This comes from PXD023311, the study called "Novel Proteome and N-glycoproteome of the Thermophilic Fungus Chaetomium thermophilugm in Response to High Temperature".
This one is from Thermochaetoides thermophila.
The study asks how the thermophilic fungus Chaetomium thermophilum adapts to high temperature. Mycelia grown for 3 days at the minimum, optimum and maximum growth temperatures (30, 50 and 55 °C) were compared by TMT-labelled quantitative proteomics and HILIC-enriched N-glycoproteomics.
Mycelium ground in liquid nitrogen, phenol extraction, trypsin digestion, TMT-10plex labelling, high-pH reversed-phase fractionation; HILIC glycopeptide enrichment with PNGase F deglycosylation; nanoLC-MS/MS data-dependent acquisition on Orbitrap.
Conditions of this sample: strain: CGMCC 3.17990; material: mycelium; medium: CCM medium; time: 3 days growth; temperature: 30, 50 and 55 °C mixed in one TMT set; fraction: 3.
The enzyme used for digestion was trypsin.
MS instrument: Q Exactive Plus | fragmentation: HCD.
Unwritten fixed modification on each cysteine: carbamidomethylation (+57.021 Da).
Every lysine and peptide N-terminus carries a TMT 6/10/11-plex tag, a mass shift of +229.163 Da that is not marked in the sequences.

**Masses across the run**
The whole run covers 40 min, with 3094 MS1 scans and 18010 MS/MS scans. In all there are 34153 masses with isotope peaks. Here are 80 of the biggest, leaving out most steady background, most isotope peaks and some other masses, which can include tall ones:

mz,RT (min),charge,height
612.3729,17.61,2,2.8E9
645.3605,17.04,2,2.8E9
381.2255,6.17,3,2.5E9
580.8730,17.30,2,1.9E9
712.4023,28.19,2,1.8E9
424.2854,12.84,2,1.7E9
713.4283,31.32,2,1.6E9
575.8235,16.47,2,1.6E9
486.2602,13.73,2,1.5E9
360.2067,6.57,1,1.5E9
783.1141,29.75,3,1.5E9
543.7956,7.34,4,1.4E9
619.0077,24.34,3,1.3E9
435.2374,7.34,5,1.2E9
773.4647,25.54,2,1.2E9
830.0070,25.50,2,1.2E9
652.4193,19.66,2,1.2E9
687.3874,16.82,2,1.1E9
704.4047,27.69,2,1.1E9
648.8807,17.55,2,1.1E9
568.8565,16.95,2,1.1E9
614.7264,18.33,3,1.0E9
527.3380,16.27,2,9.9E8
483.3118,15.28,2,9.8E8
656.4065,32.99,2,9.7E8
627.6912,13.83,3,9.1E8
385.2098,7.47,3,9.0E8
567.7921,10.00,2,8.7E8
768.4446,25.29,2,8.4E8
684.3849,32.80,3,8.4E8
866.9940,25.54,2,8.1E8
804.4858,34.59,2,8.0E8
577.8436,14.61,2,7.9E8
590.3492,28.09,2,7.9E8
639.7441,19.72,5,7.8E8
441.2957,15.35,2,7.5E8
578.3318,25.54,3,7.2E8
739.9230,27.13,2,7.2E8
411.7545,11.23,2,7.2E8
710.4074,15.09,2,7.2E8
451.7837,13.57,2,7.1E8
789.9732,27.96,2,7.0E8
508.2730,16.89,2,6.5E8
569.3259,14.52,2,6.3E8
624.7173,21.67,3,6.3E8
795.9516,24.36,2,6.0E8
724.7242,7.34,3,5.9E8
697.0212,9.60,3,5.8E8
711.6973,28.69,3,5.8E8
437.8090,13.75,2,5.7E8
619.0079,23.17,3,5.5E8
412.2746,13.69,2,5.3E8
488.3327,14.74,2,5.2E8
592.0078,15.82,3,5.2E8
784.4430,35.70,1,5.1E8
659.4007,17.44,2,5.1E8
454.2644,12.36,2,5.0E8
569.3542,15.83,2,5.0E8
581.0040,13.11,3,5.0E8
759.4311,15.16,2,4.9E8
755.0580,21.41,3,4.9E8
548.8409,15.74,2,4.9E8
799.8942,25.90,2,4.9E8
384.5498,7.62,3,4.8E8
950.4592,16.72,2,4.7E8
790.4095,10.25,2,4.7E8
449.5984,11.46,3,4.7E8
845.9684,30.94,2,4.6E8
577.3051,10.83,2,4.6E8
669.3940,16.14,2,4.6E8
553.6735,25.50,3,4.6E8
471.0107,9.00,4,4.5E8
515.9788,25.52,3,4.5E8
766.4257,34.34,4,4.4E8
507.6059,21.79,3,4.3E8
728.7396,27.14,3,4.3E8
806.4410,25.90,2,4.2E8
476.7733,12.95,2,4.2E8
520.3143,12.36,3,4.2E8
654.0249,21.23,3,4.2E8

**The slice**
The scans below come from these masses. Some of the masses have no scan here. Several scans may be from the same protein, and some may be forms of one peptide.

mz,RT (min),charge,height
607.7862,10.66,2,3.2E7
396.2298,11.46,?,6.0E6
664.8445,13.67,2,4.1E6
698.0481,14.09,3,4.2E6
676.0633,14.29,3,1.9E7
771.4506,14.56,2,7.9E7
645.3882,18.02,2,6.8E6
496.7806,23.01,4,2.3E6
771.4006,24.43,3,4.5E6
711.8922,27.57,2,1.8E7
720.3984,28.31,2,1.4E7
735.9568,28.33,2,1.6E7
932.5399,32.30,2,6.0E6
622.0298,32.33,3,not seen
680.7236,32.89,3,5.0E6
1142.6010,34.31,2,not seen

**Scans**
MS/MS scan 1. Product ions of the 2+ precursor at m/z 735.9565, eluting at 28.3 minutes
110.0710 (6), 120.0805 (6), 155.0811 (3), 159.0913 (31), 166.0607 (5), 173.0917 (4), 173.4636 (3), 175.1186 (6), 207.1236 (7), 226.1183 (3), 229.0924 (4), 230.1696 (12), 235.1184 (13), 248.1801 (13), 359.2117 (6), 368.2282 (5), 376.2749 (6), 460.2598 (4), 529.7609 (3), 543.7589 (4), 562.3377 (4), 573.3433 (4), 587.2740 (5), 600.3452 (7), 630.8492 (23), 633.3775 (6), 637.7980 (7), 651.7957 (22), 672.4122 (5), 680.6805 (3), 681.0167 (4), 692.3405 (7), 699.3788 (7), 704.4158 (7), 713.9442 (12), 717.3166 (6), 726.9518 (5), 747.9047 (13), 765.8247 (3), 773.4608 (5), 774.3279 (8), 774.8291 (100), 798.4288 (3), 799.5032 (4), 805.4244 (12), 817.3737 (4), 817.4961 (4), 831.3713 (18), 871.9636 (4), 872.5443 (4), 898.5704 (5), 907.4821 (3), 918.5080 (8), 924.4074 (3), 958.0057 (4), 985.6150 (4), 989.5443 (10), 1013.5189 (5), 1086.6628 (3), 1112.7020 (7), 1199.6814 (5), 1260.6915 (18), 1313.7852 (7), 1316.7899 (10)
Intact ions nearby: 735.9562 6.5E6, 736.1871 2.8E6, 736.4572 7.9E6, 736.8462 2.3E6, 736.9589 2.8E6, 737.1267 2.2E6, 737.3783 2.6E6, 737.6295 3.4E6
Best match: ETIVTVLTPIR - probable, 90%
From: 3-hydroxy-3-methylglutaryl coenzyme A reductase (CTHT_0055290, G0SBZ0, Chaetomium thermophilum)
Peak assignments:
- y1, 175.1186
- tag ion, 230.1696
- b1, 359.2117
- y3-NH3, 368.2282
- b2, 460.2598
- b3, 573.3433
- b4, 672.4122
- p-H2O++, 726.9518
- b5, 773.4608
- y7, 799.5032
- y8, 898.5704
- b7, 985.6150
- b8, 1086.6628
- y10, 1112.7020

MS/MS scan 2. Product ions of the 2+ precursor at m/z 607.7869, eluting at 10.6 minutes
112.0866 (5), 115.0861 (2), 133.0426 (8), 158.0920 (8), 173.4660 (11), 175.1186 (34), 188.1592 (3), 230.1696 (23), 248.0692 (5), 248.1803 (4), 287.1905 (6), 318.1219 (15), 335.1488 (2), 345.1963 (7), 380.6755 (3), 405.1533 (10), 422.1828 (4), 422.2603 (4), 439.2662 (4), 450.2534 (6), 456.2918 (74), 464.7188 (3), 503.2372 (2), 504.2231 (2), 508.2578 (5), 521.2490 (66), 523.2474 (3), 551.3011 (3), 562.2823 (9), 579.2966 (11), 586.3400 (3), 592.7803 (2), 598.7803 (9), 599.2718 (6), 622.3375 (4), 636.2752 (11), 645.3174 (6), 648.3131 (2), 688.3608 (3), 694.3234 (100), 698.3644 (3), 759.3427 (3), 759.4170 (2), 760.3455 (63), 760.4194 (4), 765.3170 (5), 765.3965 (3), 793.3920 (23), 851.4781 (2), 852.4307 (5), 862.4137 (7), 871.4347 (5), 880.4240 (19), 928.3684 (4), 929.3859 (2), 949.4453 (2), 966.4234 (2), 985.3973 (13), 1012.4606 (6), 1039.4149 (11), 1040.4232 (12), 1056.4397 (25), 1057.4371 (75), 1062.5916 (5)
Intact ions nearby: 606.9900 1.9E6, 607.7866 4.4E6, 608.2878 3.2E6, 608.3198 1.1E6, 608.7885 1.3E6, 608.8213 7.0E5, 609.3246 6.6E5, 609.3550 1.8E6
Best match: GYEDVSCR - secure, 99%
From: Rhodopsin family protein (CTHT_0058970, G0SD00, Chaetomium thermophilum)
Peak assignments:
- immonium R-NH3, 112.0866
- immonium C(cam), 133.0426
- y1-NH3, 158.0920
- y1, 175.1186
- tag ion, 230.1696
- int SC, 248.0692
- b1, 287.1905
- y2-NH3, 318.1219
- y2, 335.1488
- y3-NH3, 405.1533
- y3, 422.1828
- a2, 422.2603
- b2, 450.2534
- y4-H2O, 503.2372
- y4-NH3, 504.2231
- y4, 521.2490
- a3, 551.3011
- b3, 579.2966
- p-H2O++, 598.7803
- p-NH3++, 599.2718
- y5, 636.2752
- b4, 694.3234
- y6, 765.3170
- a5, 765.3965
- b5, 793.3920
- a6, 852.4307
- b6-H2O, 862.4137
- b6, 880.4240

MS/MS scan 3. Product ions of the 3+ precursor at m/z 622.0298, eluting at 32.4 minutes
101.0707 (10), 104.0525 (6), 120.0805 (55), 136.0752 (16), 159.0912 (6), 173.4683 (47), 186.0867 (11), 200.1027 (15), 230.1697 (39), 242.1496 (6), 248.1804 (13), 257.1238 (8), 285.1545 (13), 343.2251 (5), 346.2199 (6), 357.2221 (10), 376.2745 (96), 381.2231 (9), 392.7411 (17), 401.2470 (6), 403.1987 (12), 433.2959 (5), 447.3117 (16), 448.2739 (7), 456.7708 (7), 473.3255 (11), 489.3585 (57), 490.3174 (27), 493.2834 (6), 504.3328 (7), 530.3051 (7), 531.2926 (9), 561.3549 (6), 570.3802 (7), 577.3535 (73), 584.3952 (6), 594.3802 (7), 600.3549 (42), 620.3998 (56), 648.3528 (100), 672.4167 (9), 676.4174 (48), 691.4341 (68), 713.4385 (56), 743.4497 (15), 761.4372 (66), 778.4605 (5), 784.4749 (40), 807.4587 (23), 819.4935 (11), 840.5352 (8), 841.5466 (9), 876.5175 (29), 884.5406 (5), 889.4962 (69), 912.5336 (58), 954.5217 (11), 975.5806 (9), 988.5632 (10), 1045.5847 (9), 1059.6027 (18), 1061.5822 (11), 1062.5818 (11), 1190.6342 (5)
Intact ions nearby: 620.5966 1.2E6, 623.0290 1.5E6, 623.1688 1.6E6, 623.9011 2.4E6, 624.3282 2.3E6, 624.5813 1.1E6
Best match: FAEAIQVGQAMIK - secure, 99%
From: Prephenate dehydrogenase [NADP(+)] (CTHT_0027030, G0S6V7, Chaetomium thermophilum)
Peak assignments:
- immonium Q, 101.0707
- immonium M, 104.0525
- immonium F, 120.0805
- int GQ, 186.0867
- int QA, 200.1027
- tag ion, 230.1697
- int IQ, 242.1496
- int GQA, 257.1238
- int QVG, 285.1545
- y4++, 346.2199
- y1, 376.2745
- b2, 448.2739
- y2, 489.3585
- y9-NH3++, 600.3549
- y3, 620.3998
- b4, 648.3528
- y4, 691.4341
- b5, 761.4372
- y5, 819.4935
- y6, 876.5175
- b6, 889.4962
- y7, 975.5806
- b7, 988.5632
- b8, 1045.5847

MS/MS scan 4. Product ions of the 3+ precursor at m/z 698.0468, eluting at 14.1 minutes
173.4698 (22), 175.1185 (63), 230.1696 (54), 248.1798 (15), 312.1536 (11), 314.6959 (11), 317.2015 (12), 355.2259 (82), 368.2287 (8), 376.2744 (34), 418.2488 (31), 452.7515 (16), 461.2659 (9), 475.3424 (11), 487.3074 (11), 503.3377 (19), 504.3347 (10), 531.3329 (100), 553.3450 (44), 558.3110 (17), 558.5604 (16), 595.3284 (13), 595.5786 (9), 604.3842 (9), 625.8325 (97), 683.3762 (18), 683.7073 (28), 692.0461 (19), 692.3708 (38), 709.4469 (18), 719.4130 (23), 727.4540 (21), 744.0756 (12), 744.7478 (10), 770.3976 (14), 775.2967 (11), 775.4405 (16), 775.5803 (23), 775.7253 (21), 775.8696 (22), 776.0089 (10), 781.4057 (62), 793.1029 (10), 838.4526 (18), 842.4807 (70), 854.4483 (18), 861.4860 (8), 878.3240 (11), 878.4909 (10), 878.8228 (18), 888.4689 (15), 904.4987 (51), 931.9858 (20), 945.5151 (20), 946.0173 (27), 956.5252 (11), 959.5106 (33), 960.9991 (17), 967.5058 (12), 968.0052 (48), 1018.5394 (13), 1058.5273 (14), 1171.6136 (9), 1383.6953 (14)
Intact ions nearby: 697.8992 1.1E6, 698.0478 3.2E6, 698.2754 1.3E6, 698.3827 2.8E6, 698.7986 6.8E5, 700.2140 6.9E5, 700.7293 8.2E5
Best match: STIPVDNTNPDRPAPLR - secure, 99%
From: Uncharacterized protein (CTHT_0007400, G0RYP3, Chaetomium thermophilum)
Peak assignments:
- y1, 175.1185
- tag ion, 230.1696
- int PVD, 312.1536
- b1, 317.2015
- y6++, 355.2259
- y3-NH3, 368.2287
- b2, 418.2488
- y8-NH3++, 452.7515
- y8++, 461.2659
- a3, 503.3377
- b3, 531.3329
- y5, 553.3450
- y11++, 625.8325
- p-H2O+++, 692.0461
- p-NH3+++, 692.3708
- y6, 709.4469
- b5, 727.4540
- b12++, 770.3976
- y14++, 781.4057
- b6, 842.4807
- b14++, 854.4483
- y16++, 888.4689
- y8-NH3, 904.4987
- b7, 956.5252
- b16++, 959.5106
- y9-NH3, 1018.5394
- b9, 1171.6136
- b11, 1383.6953

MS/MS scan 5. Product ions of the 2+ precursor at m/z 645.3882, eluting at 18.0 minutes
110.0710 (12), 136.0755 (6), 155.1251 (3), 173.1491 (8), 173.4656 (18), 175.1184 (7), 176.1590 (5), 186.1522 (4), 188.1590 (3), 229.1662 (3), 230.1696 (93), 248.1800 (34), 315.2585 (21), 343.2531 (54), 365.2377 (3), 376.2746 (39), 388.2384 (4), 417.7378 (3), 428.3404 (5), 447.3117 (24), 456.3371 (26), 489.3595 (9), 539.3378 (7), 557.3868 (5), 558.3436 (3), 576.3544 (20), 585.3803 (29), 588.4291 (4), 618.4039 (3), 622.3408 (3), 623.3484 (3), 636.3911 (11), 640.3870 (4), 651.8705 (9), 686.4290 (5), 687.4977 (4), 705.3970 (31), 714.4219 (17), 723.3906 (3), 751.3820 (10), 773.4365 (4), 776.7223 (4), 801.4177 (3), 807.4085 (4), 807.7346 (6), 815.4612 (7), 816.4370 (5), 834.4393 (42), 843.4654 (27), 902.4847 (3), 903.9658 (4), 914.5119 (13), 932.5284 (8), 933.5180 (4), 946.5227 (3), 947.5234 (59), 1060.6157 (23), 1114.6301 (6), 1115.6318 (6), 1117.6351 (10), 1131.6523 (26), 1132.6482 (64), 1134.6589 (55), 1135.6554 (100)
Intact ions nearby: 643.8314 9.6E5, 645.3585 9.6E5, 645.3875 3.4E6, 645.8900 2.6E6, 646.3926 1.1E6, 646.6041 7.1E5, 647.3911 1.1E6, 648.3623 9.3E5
Best match: LLEEEAK - probable, 85%; else LIEEEAK - outside chance, 15%
From: Uncharacterized protein (CTHT_0007400, G0RYP3, Chaetomium thermophilum)
Peak assignments for the leading candidate:
- tag ion, 230.1696
- a1, 315.2585
- b1, 343.2531
- y1, 376.2746
- a2, 428.3404
- y2, 447.3117
- b2, 456.3371
- a3, 557.3868
- y3-H2O, 558.3436
- y3, 576.3544
- b3, 585.3803
- a4, 686.4290
- y4, 705.3970
- b4, 714.4219
- y5, 834.4393
- b5, 843.4654
- y6, 947.5234

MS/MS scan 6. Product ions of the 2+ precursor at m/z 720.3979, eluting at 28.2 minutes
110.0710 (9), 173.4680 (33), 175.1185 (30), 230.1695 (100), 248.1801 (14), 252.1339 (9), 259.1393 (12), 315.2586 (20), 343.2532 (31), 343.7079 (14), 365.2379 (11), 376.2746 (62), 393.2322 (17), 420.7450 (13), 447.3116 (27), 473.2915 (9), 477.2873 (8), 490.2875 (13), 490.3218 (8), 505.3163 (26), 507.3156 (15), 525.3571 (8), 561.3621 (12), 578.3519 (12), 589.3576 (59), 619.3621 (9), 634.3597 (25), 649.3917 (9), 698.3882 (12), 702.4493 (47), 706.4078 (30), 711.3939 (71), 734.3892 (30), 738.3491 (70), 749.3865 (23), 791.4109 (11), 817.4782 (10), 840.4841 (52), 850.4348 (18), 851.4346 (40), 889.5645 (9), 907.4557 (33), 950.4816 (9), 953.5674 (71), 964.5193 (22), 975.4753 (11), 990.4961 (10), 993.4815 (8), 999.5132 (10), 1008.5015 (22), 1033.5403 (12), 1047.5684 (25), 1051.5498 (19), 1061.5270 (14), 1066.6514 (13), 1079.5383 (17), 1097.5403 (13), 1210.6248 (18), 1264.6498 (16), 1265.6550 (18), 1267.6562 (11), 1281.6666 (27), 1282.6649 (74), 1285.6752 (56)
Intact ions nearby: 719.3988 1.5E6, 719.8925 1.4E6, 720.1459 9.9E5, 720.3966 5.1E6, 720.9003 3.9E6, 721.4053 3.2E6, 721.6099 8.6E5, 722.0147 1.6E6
Best match: YTEDLLSLTR - secure, 99%
From: Uncharacterized protein (CTHT_0021510, G0S3J8, Chaetomium thermophilum)
Peak assignments:
- y1, 175.1185
- tag ion, 230.1695
- y2-NH3, 259.1393
- a1, 365.2379
- b1, 393.2322
- y6, 702.4493
- p-H2O++, 711.3939
- b4, 738.3491
- y7, 817.4782
- b5, 851.4346
- b6, 964.5193
- b7-H2O, 1033.5403
- y9, 1047.5684
- b7, 1051.5498

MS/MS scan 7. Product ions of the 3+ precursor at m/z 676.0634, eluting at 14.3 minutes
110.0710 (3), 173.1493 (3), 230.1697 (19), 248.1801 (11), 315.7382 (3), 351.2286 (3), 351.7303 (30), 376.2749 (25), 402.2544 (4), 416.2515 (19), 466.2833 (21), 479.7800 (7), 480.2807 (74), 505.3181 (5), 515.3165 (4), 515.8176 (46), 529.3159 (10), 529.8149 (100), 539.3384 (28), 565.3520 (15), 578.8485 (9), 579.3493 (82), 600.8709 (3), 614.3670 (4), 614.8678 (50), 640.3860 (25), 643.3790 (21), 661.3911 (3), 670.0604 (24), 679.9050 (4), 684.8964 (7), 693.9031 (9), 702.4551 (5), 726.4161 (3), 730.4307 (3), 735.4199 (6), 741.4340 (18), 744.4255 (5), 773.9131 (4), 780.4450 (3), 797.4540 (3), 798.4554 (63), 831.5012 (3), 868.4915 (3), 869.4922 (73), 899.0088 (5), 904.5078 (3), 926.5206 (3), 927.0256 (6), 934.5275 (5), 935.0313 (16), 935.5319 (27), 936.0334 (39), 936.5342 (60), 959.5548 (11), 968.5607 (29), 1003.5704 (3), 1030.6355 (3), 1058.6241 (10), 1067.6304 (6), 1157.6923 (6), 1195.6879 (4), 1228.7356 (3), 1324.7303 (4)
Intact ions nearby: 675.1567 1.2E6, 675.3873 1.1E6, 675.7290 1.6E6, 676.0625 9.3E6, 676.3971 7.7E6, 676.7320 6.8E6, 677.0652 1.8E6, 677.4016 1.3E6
Best match: KDEQVVAGTTYK - secure, 99%
From: Yeast cell wall synthesis Kre9/Knh1-like N-terminal domain-containing protein (CTHT_0073300, G0SHT5, Chaetomium thermophilum)
Peak assignments:
- tag ion, 230.1697
- b2++, 351.7303
- y1, 376.2749
- b3++, 416.2515
- b4++, 480.2807
- b5++, 529.8149
- y2, 539.3384
- b6++, 579.3493
- b7++, 614.8678
- y3, 640.3860
- b8++, 643.3790
- p-H2O+++, 670.0604
- b9-H2O++, 684.8964
- b9++, 693.9031
- b2, 702.4551
- b10-H2O++, 735.4199
- y4, 741.4340
- b10++, 744.4255
- y5-H2O, 780.4450
- y5, 798.4554
- b3, 831.5012
- y6, 869.4922
- b4, 959.5548
- y7, 968.5607
- a5, 1030.6355
- b5, 1058.6241
- y8, 1067.6304
- b6, 1157.6923
- y9, 1195.6879
- b7, 1228.7356
- y10, 1324.7303

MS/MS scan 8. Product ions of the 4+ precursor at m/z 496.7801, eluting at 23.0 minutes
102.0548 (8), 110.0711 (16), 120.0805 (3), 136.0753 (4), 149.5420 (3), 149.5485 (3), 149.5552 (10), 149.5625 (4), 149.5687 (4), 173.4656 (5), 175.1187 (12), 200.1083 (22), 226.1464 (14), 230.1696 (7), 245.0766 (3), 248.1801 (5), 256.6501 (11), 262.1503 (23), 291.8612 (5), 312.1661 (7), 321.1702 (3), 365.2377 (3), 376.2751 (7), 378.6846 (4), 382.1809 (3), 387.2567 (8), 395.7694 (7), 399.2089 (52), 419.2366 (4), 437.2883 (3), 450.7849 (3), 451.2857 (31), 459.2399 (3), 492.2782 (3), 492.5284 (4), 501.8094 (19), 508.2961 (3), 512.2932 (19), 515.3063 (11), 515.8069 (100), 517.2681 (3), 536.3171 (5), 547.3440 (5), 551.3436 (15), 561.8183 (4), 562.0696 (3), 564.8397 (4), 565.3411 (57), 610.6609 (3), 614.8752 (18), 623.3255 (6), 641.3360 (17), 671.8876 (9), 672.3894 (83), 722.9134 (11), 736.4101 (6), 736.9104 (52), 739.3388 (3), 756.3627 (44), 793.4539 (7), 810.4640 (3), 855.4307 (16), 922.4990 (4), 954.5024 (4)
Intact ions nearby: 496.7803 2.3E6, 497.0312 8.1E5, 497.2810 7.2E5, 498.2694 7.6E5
Best match: KWQEVVDEIHSR - secure, 99%
From: alpha-1,3-glucan synthase (CTHT_0020670, G0S3E0, Chaetomium thermophilum)
Peak assignments:
- immonium E, 102.0548
- immonium H, 110.0711
- y1, 175.1187
- y3++, 200.1083
- tag ion, 230.1696
- int DE, 245.0766
- y4++, 256.6501
- y2, 262.1503
- y5-H2O++, 312.1661
- y5++, 321.1702
- y6++, 378.6846
- y3-NH3, 382.1809
- b2++, 387.2567
- y3, 399.2089
- b3++, 451.2857
- p-H2O++++, 492.2782
- p-NH3++++, 492.5284
- y4, 512.2932
- b4++, 515.8069
- b5++, 565.3411
- b6++, 614.8752
- y5-H2O, 623.3255
- y5, 641.3360
- b7++, 672.3894
- b8++, 736.9104
- y6-NH3, 739.3388
- y6, 756.3627
- b9++, 793.4539
- y7, 855.4307
- y8, 954.5024

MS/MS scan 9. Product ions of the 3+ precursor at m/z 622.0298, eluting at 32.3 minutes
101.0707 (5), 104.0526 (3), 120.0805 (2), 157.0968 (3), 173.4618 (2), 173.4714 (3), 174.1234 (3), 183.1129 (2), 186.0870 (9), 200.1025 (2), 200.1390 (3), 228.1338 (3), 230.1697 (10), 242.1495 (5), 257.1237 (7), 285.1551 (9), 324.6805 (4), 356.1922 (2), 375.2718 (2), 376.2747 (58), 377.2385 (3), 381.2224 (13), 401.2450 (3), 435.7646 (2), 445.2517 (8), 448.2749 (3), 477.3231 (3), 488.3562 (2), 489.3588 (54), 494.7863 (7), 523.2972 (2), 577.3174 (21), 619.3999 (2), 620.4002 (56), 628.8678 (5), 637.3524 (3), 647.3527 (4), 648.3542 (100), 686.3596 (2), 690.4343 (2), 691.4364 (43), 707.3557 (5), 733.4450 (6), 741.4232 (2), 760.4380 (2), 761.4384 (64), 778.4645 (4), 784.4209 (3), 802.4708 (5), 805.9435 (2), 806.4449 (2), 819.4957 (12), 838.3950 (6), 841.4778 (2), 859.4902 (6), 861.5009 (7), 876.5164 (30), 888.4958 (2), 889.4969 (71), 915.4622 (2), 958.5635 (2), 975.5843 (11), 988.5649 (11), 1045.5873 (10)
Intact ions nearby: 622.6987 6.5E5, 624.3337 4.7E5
Same precursor as scan 3 and at about the same time. Recurring here: scan 3's b8, y1, y2, y3, y4, y5, y6 and y7.
Best match: FAEAIQVGQAMIK - secure, 99%
From: Prephenate dehydrogenase [NADP(+)] (CTHT_0027030, G0S6V7, Chaetomium thermophilum)
Peak assignments:
- immonium Q, 101.0707
- immonium M, 104.0526
- immonium F, 120.0805
- int VG, 157.0968
- int GQ, 186.0870
- int QA, 200.1025
- int QV-CO, 200.1390
- int QV, 228.1338
- tag ion, 230.1697
- int IQ, 242.1495
- int GQA, 257.1237
- int QVG, 285.1551
- int VGQA, 356.1922
- y1, 376.2747
- b1, 377.2385
- b2, 448.2749
- y2, 489.3588
- b3, 577.3174
- y3, 620.4002
- b4, 648.3542
- y4, 691.4364
- a5, 733.4450
- b5, 761.4384
- y5-NH3, 802.4708
- y5, 819.4957
- y6-NH3, 859.4902
- a6, 861.5009
- y6, 876.5164
- b6, 889.4969
- y7-NH3, 958.5635
- y7, 975.5843
- b7, 988.5649
- b8, 1045.5873

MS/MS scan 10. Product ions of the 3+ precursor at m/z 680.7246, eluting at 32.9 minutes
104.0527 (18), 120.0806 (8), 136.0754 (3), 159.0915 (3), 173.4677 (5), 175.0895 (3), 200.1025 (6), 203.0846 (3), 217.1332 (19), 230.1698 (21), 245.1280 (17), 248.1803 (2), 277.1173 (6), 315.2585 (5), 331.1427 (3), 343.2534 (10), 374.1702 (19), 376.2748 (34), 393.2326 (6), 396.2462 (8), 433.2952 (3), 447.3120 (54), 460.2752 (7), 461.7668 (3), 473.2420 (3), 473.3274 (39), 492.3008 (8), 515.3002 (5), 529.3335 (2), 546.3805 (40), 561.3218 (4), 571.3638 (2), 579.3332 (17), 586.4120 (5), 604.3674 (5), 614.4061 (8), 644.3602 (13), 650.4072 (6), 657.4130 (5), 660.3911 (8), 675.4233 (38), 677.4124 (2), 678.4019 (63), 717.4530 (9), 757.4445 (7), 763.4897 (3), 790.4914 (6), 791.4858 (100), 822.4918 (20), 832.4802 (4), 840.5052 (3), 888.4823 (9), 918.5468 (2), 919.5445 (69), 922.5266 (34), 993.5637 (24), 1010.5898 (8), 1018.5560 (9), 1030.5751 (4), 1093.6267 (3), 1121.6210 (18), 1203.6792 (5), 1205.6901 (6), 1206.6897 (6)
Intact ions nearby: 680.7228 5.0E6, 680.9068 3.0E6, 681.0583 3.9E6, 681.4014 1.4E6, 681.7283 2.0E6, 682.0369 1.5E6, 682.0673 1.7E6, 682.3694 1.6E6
Best match: YVSVLMAQPFEVAK - secure, 99%
From: Putative mitochondrial fusion protein (CTHT_0025000, G0S5P5, Chaetomium thermophilum)
Peak assignments:
- immonium M, 104.0527
- immonium F, 120.0806
- immonium Y, 136.0754
- int MA-CO, 175.0895
- int AQ, 200.1025
- int MA, 203.0846
- int PF-CO, 217.1332
- tag ion, 230.1698
- int PF, 245.1280
- int FE, 277.1173
- int MAQ, 331.1427
- int PFE, 374.1702
- y1, 376.2748
- b1, 393.2326
- y2, 447.3120
- y6++, 460.2752
- int PFEV, 473.2420
- b2, 492.3008
- y7-H2O++, 515.3002
- y3, 546.3805
- b3-H2O, 561.3218
- b3, 579.3332
- a4, 650.4072
- y4-H2O, 657.4130
- b4-H2O, 660.3911
- y4, 675.4233
- b4, 678.4019
- a5, 763.4897
- b5, 791.4858
- y5, 822.4918
- y6, 919.5445
- b6, 922.5266
- b7, 993.5637
- y7-NH3, 1030.5751
- a8, 1093.6267
- b8, 1121.6210

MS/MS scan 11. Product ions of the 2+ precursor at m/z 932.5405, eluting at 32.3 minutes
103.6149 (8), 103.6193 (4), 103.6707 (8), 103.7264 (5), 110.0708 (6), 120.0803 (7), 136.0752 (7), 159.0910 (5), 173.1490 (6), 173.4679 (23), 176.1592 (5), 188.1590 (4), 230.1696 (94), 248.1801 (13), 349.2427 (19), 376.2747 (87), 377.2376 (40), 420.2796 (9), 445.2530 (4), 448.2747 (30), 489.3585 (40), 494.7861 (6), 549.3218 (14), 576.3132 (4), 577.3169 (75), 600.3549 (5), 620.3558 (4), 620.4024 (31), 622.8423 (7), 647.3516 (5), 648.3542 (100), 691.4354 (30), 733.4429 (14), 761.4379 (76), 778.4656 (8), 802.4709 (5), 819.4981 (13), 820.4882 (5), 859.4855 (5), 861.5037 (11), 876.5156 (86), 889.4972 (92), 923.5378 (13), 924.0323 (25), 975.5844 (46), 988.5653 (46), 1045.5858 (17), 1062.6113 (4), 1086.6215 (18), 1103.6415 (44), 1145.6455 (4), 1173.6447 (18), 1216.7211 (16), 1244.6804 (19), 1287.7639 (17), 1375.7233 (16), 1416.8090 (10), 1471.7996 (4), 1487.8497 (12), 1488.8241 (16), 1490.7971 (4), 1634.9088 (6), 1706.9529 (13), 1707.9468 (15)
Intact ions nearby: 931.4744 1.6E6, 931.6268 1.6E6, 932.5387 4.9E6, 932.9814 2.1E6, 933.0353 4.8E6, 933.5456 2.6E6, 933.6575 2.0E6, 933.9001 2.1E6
The same neutral mass as scan 3, in a different charge state and at about the same time. Recurring here: scan 3's b8, y1, y2, y3, y4, y5, y6 and y7.
Best match: FAEAIQVGQAMIK - secure, 99%
From: Prephenate dehydrogenase [NADP(+)] (CTHT_0027030, G0S6V7, Chaetomium thermophilum)
Peak assignments:
- immonium F, 120.0803
- tag ion, 230.1696
- a1, 349.2427
- y1, 376.2747
- b1, 377.2376
- a2, 420.2796
- b2, 448.2747
- y2, 489.3585
- a3, 549.3218
- b3, 577.3169
- y9-NH3++, 600.3549
- a4, 620.3558
- y3, 620.4024
- b4, 648.3542
- y4, 691.4354
- a5, 733.4429
- b5, 761.4379
- y5-NH3, 802.4709
- y5, 819.4981
- y6-NH3, 859.4855
- a6, 861.5037
- y6, 876.5156
- b6, 889.4972
- p-H2O++, 923.5378
- p-NH3++, 924.0323
- y7, 975.5844
- b7, 988.5653
- b8, 1045.5858
- y8-NH3, 1086.6215
- y8, 1103.6415
- a9, 1145.6455
- b9, 1173.6447
- y9, 1216.7211
- b10, 1244.6804
- y10, 1287.7639
- b11, 1375.7233
- y11, 1416.8090
- y12, 1487.8497

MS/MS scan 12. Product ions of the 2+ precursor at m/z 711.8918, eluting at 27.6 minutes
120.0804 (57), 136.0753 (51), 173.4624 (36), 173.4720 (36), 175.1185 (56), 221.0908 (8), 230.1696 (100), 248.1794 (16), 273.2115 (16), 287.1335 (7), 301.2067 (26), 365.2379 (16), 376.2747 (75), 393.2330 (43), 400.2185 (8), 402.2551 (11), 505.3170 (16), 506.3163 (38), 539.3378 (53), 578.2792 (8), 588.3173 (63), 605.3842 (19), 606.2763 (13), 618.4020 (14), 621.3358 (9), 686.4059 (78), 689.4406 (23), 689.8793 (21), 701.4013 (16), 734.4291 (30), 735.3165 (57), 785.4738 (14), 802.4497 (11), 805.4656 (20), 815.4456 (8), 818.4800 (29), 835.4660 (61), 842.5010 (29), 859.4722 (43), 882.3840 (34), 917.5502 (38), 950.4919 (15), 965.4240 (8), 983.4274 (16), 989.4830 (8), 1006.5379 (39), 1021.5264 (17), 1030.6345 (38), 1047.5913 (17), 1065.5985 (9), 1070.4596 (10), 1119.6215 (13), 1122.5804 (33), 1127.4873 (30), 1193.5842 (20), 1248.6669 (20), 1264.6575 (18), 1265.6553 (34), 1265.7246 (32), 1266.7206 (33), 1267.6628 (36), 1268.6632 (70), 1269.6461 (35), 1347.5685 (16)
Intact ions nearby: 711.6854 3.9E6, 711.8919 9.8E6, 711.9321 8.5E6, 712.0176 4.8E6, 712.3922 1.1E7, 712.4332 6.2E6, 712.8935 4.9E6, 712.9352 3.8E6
Best match: ATADLTGFLER - secure, 99%
From: 3-hydroxy-3-methylglutaryl coenzyme A reductase (CTHT_0055290, G0SBZ0, Chaetomium thermophilum)
Peak assignments:
- immonium F, 120.0804
- y1, 175.1185
- tag ion, 230.1696
- a1, 273.2115
- y2-NH3, 287.1335
- b1, 301.2067
- y3-NH3, 400.2185
- b2, 402.2551
- b4, 588.3173
- y5, 621.3358
- b5, 701.4013
- b6, 802.4497
- y7, 835.4660
- b7, 859.4722
- y8, 950.4919
- b8, 1006.5379
- y9, 1021.5264
- b9, 1119.6215
- y10, 1122.5804
- b10, 1248.6669
Probably mixed in: YIVEALEK, charge 2, m/z 711.93; its peaks: y1 376.2747, y2 505.3170, b2 506.3163, b3 605.3842, y3 618.4020, y4 689.4406, b4 734.4291, b5 805.4656, y5 818.4800, y6 917.5502, y7 1030.6345, b7 1047.5913

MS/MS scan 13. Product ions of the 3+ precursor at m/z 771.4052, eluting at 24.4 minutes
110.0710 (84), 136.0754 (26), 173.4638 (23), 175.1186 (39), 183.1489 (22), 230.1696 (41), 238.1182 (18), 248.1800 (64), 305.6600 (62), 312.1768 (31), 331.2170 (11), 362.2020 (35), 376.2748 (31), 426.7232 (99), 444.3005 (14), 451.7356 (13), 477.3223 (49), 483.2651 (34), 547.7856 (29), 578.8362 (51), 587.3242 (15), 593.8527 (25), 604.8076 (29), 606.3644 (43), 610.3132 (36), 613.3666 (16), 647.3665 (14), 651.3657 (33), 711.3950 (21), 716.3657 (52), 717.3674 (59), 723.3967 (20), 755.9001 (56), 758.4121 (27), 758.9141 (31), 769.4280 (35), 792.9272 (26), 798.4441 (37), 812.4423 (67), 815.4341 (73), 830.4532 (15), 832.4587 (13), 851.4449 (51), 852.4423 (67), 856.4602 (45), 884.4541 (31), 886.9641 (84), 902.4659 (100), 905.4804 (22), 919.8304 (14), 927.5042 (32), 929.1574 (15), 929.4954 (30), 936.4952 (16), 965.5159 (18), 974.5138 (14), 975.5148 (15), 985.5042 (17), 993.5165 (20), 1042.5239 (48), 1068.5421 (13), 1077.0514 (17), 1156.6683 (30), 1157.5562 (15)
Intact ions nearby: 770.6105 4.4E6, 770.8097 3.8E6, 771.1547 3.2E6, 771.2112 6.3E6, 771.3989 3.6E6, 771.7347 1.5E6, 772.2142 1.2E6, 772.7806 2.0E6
Best match: DEIEVSPSALGESYETK - probable, 90%
From: Acireductone dioxygenase (ADI1, G0S532, Chaetomium thermophilum)
Peak assignments:
- immonium Y, 136.0754
- tag ion, 230.1696
- y1, 376.2748
- y2, 477.3223
- b3, 587.3242
- y3, 606.3644
- b4, 716.3657
- y4, 769.4280
- b5, 815.4341
- y5, 856.4602
- b6-H2O, 884.4541
- b6, 902.4659
- y6, 985.5042
- y7, 1042.5239
- b8-H2O, 1068.5421

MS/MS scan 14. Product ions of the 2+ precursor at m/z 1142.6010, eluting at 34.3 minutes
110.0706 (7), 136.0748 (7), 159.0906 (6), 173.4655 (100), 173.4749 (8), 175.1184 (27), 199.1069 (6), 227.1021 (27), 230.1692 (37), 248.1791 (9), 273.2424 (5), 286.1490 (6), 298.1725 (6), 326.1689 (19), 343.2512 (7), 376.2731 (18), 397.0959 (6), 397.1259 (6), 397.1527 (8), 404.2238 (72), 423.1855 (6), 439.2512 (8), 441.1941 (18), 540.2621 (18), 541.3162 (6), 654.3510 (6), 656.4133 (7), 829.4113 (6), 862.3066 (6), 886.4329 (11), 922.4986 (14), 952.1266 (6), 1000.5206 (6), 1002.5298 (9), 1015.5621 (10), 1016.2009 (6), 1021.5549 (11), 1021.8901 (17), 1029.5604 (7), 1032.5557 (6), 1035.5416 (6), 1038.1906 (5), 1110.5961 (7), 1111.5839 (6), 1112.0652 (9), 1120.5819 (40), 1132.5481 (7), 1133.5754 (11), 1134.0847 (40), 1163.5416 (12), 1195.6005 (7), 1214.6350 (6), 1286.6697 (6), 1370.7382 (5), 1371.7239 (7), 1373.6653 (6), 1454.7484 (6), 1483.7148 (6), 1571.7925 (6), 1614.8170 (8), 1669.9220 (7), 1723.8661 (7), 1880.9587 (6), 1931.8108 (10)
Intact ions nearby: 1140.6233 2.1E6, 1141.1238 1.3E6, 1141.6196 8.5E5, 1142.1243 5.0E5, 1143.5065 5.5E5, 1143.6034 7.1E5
Best match: no confident match

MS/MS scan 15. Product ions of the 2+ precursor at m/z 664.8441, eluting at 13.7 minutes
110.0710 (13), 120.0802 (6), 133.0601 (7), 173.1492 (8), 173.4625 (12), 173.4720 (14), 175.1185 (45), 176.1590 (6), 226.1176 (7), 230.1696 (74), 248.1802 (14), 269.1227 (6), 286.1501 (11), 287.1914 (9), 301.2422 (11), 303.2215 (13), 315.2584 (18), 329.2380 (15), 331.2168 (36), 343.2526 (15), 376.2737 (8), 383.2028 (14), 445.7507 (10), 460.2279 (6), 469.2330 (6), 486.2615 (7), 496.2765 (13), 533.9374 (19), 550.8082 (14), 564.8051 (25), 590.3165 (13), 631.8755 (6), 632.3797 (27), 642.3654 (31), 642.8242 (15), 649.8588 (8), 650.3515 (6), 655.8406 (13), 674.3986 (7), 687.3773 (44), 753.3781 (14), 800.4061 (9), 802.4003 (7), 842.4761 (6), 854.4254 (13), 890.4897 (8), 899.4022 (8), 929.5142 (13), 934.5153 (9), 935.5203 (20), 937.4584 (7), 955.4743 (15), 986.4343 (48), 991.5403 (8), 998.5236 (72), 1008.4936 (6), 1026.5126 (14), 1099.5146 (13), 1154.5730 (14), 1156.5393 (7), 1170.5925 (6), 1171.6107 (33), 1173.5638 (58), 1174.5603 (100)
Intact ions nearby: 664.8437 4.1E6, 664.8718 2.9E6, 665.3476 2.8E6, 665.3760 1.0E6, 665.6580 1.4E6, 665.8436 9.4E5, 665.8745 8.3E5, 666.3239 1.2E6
Best match: ISCYTTAQR - secure, 99%
From: Uncharacterized protein (CTHT_0044490, G0S944, Chaetomium thermophilum)
Peak assignments:
- y1, 175.1185
- tag ion, 230.1696
- y2-NH3, 286.1501
- a1, 315.2584
- b1, 343.2526
- b3, 590.3165
- p-H2O++, 655.8406
- b4, 753.3781
- b5, 854.4254
- y7, 899.4022
- b6-H2O, 937.4584
- b6, 955.4743
- y8, 986.4343
- b7-H2O, 1008.4936
- b7, 1026.5126
- b8, 1154.5730
Probably mixed in: TPVDISSPQR, charge 2, m/z 664.87; its peaks: b4 642.3654, y6 687.3773, y7 802.4003, b6 842.4761, b7 929.5142, y9 998.5236

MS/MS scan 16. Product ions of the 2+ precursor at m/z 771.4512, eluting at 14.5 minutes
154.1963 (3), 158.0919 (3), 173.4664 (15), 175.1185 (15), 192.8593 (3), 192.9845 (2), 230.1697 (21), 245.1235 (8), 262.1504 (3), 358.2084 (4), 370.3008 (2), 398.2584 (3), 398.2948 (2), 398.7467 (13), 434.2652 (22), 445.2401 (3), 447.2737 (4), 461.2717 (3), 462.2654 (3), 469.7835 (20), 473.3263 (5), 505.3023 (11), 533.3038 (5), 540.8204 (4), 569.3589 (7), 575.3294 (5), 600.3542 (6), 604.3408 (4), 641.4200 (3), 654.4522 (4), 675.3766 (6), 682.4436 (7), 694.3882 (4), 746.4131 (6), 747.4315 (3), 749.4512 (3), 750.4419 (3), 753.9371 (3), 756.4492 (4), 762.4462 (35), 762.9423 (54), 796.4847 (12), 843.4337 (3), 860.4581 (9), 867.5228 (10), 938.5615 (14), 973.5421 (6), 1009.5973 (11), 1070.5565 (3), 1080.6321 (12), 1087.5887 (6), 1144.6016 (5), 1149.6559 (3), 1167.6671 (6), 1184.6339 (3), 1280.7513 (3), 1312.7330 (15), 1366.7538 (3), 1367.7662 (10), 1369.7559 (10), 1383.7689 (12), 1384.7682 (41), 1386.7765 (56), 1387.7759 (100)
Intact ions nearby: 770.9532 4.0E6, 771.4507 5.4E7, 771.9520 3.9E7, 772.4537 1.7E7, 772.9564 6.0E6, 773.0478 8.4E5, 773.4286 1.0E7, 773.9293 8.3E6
Best match: GWIPLGLNSLSR - outside chance, 25%; else GWIPLGLSNLSR - outside chance, 25%; else something else - uncertain, 50%
Peak assignments for the leading candidate:
- y1-NH3, 158.0919
- y1, 175.1185
- tag ion, 230.1697
- y2-NH3, 245.1235
- y2, 262.1504
- y3-NH3, 358.2084
- y4-NH3, 445.2401
- y4, 462.2654
- y7, 746.4131
- p-H2O++, 762.4462
- p-NH3++, 762.9423
- b5, 796.4847
- b8, 1080.6321
- b9-H2O, 1149.6559
- b9, 1167.6671
- b10, 1280.7513

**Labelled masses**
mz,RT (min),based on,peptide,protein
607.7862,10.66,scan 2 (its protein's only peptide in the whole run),GYEDVSCR,Rhodopsin family protein (G0SD00) (rests on one peptide)
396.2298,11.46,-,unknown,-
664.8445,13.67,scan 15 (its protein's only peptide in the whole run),ISCYTTAQR,Uncharacterized protein (G0S944) (rests on one peptide)
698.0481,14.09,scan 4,STIPVDNTNPDRPAPLR,Uncharacterized protein (G0RYP3)
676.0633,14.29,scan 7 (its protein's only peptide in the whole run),KDEQVVAGTTYK,Yeast cell wall synthesis Kre9/Knh1-like N-terminal domain-containing protein (G0SHT5) (rests on one peptide)
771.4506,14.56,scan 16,GWIPLGLNSLSR (only a guess),-
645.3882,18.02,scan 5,LLEEEAK,Uncharacterized protein (G0RYP3)
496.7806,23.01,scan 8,KWQEVVDEIHSR,"alpha-1,3-glucan synthase (G0S3E0)"
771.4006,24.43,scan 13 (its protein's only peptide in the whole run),DEIEVSPSALGESYETK,ADI1 (rests on one peptide)
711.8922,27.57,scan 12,ATADLTGFLER,3-hydroxy-3-methylglutaryl coenzyme A reductase (G0SBZ0)
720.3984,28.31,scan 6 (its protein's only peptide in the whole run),YTEDLLSLTR,Uncharacterized protein (G0S3J8) (rests on one peptide)
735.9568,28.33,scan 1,ETIVTVLTPIR,3-hydroxy-3-methylglutaryl coenzyme A reductase (G0SBZ0)
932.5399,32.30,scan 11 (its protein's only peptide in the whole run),FAEAIQVGQAMIK,Prephenate dehydrogenase [NADP(+)] (G0S6V7) (rests on one peptide)
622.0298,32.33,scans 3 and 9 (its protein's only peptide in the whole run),FAEAIQVGQAMIK,Prephenate dehydrogenase [NADP(+)] (G0S6V7) (rests on one peptide)
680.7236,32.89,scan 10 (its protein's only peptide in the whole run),YVSVLMAQPFEVAK,Putative mitochondrial fusion protein (G0S5P5) (rests on one peptide)
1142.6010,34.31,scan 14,unknown,-

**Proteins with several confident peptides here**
- Scans 1 and 12: 2 peptides of 3-hydroxy-3-methylglutaryl coenzyme A reductase (CTHT_0055290, G0SBZ0, Chaetomium thermophilum). These scans cover residues 552-562 and 768-778 of its 1175 residues.
- Scans 4 and 5: 2 peptides of Uncharacterized protein (CTHT_0007400, G0RYP3, Chaetomium thermophilum). These scans cover residues 91-107 and 2217-2223 of its 2563 residues.